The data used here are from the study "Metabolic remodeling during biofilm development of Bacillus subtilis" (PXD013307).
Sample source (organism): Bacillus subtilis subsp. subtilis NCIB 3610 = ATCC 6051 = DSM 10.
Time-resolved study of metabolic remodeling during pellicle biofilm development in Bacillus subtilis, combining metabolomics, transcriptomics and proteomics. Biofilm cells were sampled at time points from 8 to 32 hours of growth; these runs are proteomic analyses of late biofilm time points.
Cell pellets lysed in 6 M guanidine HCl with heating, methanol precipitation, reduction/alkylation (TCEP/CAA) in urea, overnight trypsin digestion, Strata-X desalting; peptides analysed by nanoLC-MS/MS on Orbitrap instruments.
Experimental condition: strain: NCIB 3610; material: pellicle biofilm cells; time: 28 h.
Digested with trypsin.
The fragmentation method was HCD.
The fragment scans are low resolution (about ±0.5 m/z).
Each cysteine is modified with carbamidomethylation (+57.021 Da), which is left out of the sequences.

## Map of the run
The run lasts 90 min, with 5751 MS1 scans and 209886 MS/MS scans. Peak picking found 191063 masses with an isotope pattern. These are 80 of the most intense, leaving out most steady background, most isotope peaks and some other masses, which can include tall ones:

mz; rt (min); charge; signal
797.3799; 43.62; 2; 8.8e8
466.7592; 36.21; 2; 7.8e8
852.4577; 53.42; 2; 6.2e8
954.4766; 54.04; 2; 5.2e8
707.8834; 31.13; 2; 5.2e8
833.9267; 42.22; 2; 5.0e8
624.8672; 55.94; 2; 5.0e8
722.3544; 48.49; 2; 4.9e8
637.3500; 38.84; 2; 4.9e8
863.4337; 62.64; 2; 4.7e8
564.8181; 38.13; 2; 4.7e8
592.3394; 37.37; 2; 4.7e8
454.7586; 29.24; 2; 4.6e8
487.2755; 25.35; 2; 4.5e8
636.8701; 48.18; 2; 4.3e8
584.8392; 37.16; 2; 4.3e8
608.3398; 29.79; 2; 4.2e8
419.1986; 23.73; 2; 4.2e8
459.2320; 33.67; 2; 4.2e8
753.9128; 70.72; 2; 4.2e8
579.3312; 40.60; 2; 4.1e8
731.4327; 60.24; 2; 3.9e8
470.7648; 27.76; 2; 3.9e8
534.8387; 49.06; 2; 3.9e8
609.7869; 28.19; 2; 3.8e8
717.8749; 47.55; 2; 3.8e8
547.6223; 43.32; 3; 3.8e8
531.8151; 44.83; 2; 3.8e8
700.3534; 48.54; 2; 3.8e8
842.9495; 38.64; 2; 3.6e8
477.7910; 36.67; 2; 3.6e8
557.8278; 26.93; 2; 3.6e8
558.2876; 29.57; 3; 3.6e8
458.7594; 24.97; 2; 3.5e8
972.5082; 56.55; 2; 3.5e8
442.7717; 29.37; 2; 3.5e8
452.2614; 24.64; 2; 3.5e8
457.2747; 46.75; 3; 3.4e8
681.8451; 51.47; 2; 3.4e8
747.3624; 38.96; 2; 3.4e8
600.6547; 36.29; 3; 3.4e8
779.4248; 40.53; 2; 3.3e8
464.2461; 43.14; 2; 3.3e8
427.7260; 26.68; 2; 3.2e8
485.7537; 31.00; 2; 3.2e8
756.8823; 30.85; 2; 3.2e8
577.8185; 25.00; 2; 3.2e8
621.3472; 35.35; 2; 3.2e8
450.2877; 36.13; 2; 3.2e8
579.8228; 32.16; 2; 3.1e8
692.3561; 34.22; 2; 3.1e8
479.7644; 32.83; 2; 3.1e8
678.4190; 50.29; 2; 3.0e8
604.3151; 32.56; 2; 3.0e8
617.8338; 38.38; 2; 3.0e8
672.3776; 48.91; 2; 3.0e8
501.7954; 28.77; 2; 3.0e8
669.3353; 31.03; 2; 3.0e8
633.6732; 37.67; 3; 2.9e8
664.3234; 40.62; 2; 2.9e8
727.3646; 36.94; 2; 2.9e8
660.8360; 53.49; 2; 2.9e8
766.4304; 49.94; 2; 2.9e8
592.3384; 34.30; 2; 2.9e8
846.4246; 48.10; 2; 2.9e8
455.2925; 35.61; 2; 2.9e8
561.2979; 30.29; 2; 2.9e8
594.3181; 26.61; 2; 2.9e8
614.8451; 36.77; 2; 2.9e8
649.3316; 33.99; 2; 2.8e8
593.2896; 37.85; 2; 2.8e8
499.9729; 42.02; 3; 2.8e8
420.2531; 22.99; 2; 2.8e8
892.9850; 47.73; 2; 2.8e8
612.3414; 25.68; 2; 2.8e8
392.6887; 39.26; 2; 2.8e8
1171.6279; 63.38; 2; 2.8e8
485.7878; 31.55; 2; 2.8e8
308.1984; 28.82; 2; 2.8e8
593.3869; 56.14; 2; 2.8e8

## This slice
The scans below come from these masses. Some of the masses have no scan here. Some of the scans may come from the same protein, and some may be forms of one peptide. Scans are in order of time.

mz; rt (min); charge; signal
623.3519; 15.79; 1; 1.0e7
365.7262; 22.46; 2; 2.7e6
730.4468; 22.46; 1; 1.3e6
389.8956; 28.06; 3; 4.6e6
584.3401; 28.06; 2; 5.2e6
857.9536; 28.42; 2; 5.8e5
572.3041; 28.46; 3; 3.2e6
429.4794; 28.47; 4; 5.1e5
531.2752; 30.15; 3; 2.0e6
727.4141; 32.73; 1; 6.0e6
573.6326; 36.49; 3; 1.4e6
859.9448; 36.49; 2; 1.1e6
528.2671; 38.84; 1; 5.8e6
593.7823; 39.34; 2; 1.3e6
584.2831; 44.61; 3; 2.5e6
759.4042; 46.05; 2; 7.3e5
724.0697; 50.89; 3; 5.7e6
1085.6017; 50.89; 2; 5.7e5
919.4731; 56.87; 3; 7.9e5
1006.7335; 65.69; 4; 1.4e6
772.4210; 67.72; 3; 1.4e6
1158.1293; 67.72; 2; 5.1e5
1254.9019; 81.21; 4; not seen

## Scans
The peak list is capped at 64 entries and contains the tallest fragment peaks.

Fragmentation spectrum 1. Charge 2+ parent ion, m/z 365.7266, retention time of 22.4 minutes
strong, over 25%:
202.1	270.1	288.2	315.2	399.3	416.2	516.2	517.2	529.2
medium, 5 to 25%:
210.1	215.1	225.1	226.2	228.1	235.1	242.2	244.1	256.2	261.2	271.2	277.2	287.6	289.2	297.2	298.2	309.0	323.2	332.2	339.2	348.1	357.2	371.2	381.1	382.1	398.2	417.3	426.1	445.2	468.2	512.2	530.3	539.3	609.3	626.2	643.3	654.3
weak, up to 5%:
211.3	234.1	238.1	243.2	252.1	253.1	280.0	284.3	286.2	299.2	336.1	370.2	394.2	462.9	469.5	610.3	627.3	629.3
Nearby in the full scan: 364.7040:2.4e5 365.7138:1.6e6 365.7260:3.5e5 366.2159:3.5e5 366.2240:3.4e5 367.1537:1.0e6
Call: TIALANK
How sure: confident
Marked peaks: 261.2 y2 | 332.2 y3 | 445.2 y4 | 516.2 y5 | 629.3 y6 | 215.1 b2 | 286.2 b3 | 399.3 b4 | 244.1 y2-NH3 | 381.1 b4-H2O | 371.2 a4 | 315.2 y3-NH3 or y6 2+

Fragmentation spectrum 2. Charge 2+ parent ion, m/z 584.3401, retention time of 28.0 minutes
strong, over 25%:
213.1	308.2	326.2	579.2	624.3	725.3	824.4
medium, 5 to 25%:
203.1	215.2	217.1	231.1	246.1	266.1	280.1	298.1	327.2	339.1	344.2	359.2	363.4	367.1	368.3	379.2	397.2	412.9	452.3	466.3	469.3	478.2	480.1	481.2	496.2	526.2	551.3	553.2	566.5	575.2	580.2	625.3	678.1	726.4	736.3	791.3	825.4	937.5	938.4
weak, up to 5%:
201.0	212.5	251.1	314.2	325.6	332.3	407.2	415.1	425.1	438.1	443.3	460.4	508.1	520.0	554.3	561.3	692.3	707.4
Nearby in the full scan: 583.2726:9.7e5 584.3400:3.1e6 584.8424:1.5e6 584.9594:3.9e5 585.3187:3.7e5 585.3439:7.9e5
Call: ETLVTAGHIVK
How sure: confident
Marked peaks: 246.1 y2 | 359.2 y3 | 496.2 y4 | 553.2 y5 | 624.3 y6 | 725.3 y7 | 824.4 y8 | 937.5 y9 | 469.3 y9 2+ | 231.1 b2 | 344.2 b3 | 443.3 b4 | 478.2 y4-H2O | 707.4 y7-H2O | 213.1 b2-H2O | 326.2 b3-H2O | 425.1 b4-H2O | 526.2 b5-H2O | 791.3 b8-H2O | 203.1 a2 | 415.1 a4 | 575.2 p-H2O 2+ | 554.3 y5 iso1 | 625.3 y6 iso1 | 726.4 y7 iso1 | 825.4 y8 iso1 | 938.4 y9 iso1

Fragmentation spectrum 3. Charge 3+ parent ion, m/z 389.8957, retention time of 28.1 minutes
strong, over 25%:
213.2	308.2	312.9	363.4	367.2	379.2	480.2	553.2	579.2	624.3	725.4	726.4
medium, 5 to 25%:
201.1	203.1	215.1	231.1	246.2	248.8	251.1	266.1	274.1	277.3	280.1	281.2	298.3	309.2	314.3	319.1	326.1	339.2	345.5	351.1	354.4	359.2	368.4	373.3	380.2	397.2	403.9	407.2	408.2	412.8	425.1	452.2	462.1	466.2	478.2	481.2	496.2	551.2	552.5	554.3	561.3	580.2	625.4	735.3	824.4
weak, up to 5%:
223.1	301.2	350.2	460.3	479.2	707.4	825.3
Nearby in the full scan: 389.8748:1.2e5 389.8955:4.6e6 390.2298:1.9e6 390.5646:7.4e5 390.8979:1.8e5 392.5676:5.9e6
Same neutral mass as scan 2, in a different charge state and at about the same time. Recurring here: that scan's b2, y2, y3, y4, y5, y6, y7 and y8.
Call: ETLVTAGHIVK
How sure: confident
Marked peaks: 246.2 y2 | 359.2 y3 | 496.2 y4 | 248.8 y4 2+ | 553.2 y5 | 277.3 y5 2+ | 624.3 y6 | 312.9 y6 2+ | 725.4 y7 | 363.4 y7 2+ | 824.4 y8 | 412.8 y8 2+ | 231.1 b2 | 308.2 b6 2+ | 707.4 y7-H2O | 403.9 y8-H2O 2+ | 326.1 b3-H2O | 425.1 b4-H2O | 554.3 y5 iso1 | 625.4 y6 iso1 | 726.4 y7 iso1 | 825.3 y8 iso1

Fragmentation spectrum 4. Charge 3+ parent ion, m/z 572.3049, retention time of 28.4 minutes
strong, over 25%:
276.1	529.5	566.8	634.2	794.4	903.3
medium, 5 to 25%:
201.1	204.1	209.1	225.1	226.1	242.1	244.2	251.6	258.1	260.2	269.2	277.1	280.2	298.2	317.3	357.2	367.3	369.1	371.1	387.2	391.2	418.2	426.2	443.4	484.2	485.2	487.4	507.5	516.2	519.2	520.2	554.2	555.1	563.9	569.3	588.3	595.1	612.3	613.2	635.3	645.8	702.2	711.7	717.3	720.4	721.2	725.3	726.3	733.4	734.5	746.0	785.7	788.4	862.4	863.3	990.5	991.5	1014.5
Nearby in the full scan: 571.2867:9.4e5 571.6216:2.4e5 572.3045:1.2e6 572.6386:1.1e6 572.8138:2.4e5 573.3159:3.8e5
Call: KPSLADIQEVDKDTR
How sure: confident
Marked peaks: 276.1 y2 | 391.2 y3 | 519.2 y4 | 260.2 y4 2+ | 634.2 y5 | 733.4 y6 | 367.3 y6 2+ | 862.4 y7 | 990.5 y8 | 794.4 y14 2+ | 529.5 y14 3+ | 226.1 b2 | 426.2 b4 | 612.3 b6 | 725.3 b7 | 720.4 b13 2+ | 258.1 y2-H2O | 209.1 b2-NH3 | 418.2 b8-H2O 2+ | 520.2 y4 iso1 | 613.2 b6 iso1 | 635.3 y5 iso1 | 734.5 y6 iso1 | 991.5 y8 iso1

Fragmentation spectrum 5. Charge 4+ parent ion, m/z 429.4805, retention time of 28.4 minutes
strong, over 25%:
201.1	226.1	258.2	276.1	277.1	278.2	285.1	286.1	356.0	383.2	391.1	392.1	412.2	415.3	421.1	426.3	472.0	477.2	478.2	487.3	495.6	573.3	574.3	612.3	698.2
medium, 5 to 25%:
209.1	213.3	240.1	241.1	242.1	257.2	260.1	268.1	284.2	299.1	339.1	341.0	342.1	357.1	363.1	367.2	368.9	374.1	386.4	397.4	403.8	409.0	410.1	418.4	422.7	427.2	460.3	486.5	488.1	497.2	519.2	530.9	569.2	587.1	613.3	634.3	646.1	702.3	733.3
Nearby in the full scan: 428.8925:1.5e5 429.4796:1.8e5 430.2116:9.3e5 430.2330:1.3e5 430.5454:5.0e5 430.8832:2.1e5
The same neutral mass as scan 4, at another charge and at about the same time. The peaks in common include scan 4's b2, b4, b6, y2, y3, y4, y5 and y6.
Call: KPSLADIQEVDKDTR
How sure: confident
Marked peaks: 276.1 y2 | 391.1 y3 | 519.2 y4 | 634.3 y5 | 733.3 y6 | 495.6 y8 2+ | 226.1 b2 | 426.3 b4 | 497.2 b5 | 612.3 b6 | 374.1 y3-NH3 | 209.1 b2-NH3 | 285.1 a3 | 613.3 b6 iso1

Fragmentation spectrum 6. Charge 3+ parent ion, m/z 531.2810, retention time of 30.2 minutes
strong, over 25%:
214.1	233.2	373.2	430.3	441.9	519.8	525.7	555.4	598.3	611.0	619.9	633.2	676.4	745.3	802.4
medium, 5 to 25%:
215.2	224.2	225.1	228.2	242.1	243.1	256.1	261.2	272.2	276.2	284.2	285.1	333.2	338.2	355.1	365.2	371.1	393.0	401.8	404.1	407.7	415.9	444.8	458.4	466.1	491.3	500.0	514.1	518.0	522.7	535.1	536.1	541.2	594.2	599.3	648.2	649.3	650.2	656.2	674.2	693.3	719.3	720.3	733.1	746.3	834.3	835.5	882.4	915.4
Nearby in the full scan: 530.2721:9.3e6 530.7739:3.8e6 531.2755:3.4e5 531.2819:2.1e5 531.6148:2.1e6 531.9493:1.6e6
Call: unknown

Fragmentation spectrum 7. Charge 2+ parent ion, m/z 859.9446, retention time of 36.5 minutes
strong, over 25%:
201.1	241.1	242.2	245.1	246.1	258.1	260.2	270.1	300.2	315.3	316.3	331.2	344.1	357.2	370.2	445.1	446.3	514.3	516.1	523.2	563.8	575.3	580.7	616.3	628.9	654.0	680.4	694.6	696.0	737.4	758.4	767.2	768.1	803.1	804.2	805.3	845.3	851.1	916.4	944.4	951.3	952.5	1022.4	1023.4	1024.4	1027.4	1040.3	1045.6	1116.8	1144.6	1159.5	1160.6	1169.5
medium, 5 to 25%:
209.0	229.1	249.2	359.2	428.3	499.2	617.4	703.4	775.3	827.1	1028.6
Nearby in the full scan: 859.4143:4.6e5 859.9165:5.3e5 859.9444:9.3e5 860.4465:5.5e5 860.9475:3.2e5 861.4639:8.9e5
Call: TREELESVTVEDALK
How sure: confident
Marked peaks: 260.2 y2 | 331.2 y3 | 446.3 y4 | 575.3 y5 | 775.3 y7 | 258.1 b2 | 516.1 b4 | 758.4 b6 | 845.3 b7 | 944.4 b8 | 1045.6 b9 | 1144.6 b10 | 241.1 b2-NH3 | 370.2 b3-NH3 | 499.2 b4-NH3 | 359.2 a3 | 851.1 p-H2O 2+

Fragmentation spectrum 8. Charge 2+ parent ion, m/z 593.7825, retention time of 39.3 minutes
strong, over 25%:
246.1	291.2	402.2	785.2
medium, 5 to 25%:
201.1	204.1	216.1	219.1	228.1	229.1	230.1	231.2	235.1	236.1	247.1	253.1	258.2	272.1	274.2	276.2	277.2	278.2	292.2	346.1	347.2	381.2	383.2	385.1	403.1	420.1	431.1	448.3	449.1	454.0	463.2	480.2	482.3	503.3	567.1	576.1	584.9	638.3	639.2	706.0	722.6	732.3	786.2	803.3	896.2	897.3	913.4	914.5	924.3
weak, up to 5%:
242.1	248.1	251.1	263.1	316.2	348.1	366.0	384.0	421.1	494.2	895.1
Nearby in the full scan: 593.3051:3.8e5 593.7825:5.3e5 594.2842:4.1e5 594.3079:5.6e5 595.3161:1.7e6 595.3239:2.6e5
Call: CLQFAFESGK
How sure: confident
Marked peaks: 204.1 y2 | 291.2 y3 | 420.1 y4 | 567.1 y5 | 638.3 y6 | 785.2 y7 | 913.4 y8 | 274.2 b2 | 402.2 b3 | 896.2 b7 | 385.1 b3-NH3 | 246.1 a2 | 584.9 p-H2O 2+ | 421.1 y4 iso1 | 639.2 y6 iso1 | 786.2 y7 iso1 | 897.3 b7 iso1 | 914.5 y8 iso1

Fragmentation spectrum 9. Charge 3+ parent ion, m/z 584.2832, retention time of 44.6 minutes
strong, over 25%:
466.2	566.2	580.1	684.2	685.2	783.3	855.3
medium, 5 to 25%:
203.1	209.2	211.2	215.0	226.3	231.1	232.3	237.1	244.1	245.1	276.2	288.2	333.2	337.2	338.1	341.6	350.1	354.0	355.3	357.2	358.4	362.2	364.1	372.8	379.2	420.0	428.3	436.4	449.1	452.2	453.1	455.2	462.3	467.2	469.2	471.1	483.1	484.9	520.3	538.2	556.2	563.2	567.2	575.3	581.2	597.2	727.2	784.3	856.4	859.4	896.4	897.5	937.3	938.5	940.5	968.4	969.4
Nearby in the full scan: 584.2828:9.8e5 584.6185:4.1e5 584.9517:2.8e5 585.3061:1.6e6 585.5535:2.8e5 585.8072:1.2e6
Call: AHQDQFQLVSMSFGR
How sure: confident
Marked peaks: 379.2 y3 | 466.2 y4 | 597.2 y5 | 684.2 y6 | 783.3 y7 | 896.4 y8 | 209.2 b2 | 337.2 b3 | 452.2 b4 | 580.1 b5 | 727.2 b6 | 364.1 b6 2+ | 855.3 b7 | 428.3 b7 2+ | 968.4 b8 | 484.9 b8 2+ | 215.0 y2-NH3 | 362.2 y3-NH3 | 563.2 b5-NH3 | 467.2 y4 iso1 | 581.2 b5 iso1 | 685.2 y6 iso1 | 784.3 y7 iso1 | 856.4 b7 iso1 | 897.5 y8 iso1 | 969.4 b8 iso1

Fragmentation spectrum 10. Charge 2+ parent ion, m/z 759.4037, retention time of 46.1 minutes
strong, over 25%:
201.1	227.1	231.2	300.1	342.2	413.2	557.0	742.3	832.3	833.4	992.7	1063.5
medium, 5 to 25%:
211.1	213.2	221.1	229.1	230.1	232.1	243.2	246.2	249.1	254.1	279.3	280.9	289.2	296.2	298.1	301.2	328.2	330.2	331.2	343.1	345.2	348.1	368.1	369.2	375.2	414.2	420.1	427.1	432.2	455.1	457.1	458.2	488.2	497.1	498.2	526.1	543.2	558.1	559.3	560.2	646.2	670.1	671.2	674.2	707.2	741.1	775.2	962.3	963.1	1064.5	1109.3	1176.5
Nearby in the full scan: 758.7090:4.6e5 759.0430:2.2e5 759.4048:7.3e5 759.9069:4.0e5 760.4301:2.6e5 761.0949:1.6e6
Call: ILDLACGTGEISIR
How sure: confident
Marked peaks: 375.2 y3 | 488.2 y4 | 674.2 y6 | 775.2 y7 | 832.3 y8 | 992.7 y9 | 1063.5 y10 | 1176.5 y11 | 227.1 b2 | 342.2 b3 | 455.1 b4 | 526.1 b5 | 833.4 y8 iso1 | 1064.5 y10 iso1

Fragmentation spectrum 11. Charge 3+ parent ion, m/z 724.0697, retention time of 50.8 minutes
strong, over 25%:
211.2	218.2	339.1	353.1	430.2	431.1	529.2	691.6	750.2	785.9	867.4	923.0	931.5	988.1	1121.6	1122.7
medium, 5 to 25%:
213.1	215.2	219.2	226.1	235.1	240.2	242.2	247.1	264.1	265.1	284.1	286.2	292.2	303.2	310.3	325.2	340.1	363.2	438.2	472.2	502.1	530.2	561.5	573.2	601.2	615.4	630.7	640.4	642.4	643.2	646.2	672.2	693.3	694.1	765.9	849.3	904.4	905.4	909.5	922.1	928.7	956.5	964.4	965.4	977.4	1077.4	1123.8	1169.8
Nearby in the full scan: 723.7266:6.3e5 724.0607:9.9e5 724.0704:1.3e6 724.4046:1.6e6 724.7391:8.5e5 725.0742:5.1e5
Call: VPIQYALTYPDRLPLPDAK
How sure: confident
Marked peaks: 218.2 y2 | 430.2 y4 | 640.4 y6 | 909.5 y8 | 1121.6 y10 | 561.5 y10 2+ | 693.3 y12 2+ | 750.2 y13 2+ | 785.9 y14 2+ | 867.4 y15 2+ | 310.3 b3 | 438.2 b4 | 765.9 b13 2+ | 292.2 b3-H2O | 431.1 y4 iso1

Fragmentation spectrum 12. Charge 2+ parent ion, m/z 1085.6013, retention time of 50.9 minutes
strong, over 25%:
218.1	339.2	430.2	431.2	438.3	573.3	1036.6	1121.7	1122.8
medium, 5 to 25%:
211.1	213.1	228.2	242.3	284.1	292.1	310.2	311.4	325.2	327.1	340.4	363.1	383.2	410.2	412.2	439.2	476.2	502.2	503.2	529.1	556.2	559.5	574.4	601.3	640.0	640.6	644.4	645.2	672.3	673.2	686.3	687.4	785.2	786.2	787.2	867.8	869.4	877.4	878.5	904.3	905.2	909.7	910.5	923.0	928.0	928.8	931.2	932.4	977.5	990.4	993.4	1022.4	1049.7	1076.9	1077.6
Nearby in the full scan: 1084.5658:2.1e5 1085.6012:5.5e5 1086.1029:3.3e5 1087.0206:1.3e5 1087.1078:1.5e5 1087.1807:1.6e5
The same neutral mass as scan 11, in a different charge state and at about the same time. The peaks in common include that scan's b3, b4, y2, y4 and y10.
Call: VPIQYALTYPDRLPLPDAK
How sure: confident
Marked peaks: 218.1 y2 | 430.2 y4 | 1121.7 y10 | 310.2 b3 | 438.3 b4 | 601.3 b5 | 672.3 b6 | 1049.7 b9 | 412.2 y4-H2O | 292.1 b3-H2O | 869.4 b8-NH3 | 410.2 a4 | 573.3 a5 | 644.4 a6 | 431.2 y4 iso1 | 439.2 b4 iso1

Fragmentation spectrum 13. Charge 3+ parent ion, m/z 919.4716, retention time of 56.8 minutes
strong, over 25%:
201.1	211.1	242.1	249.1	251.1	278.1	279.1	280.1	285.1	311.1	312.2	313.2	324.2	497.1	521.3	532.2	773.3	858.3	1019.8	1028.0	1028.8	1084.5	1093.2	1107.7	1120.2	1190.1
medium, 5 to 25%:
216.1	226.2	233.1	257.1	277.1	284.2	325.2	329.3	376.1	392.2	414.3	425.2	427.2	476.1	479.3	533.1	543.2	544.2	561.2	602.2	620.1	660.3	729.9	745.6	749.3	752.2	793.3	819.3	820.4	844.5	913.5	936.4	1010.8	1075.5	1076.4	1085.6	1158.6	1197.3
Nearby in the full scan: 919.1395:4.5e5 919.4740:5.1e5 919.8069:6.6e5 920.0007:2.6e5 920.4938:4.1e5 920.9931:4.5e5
Call: YDVPLLPVDSEHSAIFQALQGEQAK at M+1
How sure: tentative
Marked peaks: 532.2 y5 | 660.3 y6 | 773.3 y7 | 844.5 y8 | 1028.0 y19 2+ | 1084.5 y20 2+ | 279.1 b2 | 819.3 b15 2+ | 201.1 y2-NH3 | 251.1 a2

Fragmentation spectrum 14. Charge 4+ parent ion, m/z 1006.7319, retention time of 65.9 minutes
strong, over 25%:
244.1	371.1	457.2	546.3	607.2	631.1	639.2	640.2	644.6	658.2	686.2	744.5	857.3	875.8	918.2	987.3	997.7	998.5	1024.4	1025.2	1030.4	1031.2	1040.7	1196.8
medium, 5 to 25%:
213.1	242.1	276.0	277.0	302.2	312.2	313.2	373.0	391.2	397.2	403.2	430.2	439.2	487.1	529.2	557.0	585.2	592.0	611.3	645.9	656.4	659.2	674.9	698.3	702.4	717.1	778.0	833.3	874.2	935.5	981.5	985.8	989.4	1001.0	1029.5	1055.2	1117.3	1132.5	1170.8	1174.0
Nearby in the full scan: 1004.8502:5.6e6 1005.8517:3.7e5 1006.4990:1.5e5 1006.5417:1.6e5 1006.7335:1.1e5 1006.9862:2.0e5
Call: unassigned

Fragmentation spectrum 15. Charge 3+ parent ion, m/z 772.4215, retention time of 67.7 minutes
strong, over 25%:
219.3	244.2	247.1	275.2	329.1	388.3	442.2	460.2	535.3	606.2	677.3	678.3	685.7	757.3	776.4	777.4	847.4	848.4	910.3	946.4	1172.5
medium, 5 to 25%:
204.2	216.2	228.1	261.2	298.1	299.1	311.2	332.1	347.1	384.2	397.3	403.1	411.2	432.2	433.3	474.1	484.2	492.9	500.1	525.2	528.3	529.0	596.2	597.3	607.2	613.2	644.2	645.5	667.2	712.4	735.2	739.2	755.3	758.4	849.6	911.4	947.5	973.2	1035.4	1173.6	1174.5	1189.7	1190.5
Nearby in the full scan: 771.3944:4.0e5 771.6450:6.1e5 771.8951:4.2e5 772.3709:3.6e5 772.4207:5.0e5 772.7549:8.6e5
Call: IGGTMPTVLNAANEVAVAAFLAGK
How sure: confident
Marked peaks: 275.2 y3 | 388.3 y4 | 535.3 y5 | 606.2 y6 | 677.3 y7 | 776.4 y8 | 847.4 y9 | 946.4 y10 | 1189.7 y12 | 228.1 b3 | 329.1 b4 | 460.2 b5 | 757.3 b8 | 685.7 b14 2+ | 1172.5 y12-NH3 | 442.2 b5-H2O | 432.2 a5 | 607.2 y6 iso1 | 777.4 y8 iso1 | 848.4 y9 iso1 | 947.5 y10 iso1 | 1173.6 y12-NH3 iso1

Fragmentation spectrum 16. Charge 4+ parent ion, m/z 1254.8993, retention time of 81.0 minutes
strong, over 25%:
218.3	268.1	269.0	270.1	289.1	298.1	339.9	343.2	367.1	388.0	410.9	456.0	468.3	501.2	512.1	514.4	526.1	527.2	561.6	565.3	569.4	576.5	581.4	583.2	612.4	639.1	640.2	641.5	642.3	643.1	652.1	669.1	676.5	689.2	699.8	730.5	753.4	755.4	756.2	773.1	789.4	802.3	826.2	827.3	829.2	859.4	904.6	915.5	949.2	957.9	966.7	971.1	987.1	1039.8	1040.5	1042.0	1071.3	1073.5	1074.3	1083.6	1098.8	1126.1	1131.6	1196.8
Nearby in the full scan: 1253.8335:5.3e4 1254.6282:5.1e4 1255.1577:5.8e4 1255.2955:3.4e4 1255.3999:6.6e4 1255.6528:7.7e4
Call: unassigned

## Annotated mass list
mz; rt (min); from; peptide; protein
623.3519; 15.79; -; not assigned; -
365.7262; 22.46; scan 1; TIALANK; dxr
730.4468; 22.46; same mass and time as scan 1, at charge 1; TIALANK; dxr
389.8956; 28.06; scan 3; ETLVTAGHIVK; dxr
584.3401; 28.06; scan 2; ETLVTAGHIVK; dxr
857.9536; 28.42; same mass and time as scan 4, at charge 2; KPSLADIQEVDKDTR; dxr
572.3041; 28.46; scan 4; KPSLADIQEVDKDTR; dxr
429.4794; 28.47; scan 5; KPSLADIQEVDKDTR; dxr
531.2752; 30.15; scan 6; not assigned; -
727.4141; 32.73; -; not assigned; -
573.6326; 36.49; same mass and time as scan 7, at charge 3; TREELESVTVEDALK; dxr
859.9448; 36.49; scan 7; TREELESVTVEDALK; dxr
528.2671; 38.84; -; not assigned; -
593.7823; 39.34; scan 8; CLQFAFESGK; dxr
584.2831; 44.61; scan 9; AHQDQFQLVSMSFGR; dxr
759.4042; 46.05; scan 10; ILDLACGTGEISIR; yqeM
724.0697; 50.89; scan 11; VPIQYALTYPDRLPLPDAK; dxr
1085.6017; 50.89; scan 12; VPIQYALTYPDRLPLPDAK; dxr
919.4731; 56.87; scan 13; YDVPLLPVDSEHSAIFQALQGEQAK at M+1 (uncertain); dxr, if the peptide is right
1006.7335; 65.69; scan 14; not assigned; -
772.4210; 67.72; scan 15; IGGTMPTVLNAANEVAVAAFLAGK; dxr
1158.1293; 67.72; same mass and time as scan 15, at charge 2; IGGTMPTVLNAANEVAVAAFLAGK; dxr
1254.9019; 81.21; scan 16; not assigned; -

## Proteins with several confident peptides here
- Scans 1, 2, 3, 4, 5, 7, 8, 9, 11, 12 and 15: 8 peptides of 1-deoxy-D-xylulose 5-phosphate reductoisomerase (dxr, O31753). These scans cover residues 23-37, 117-134, 182-196, 266-284, 306-339 and 361-375 of its 383 residues. Scan 13 may belong here too.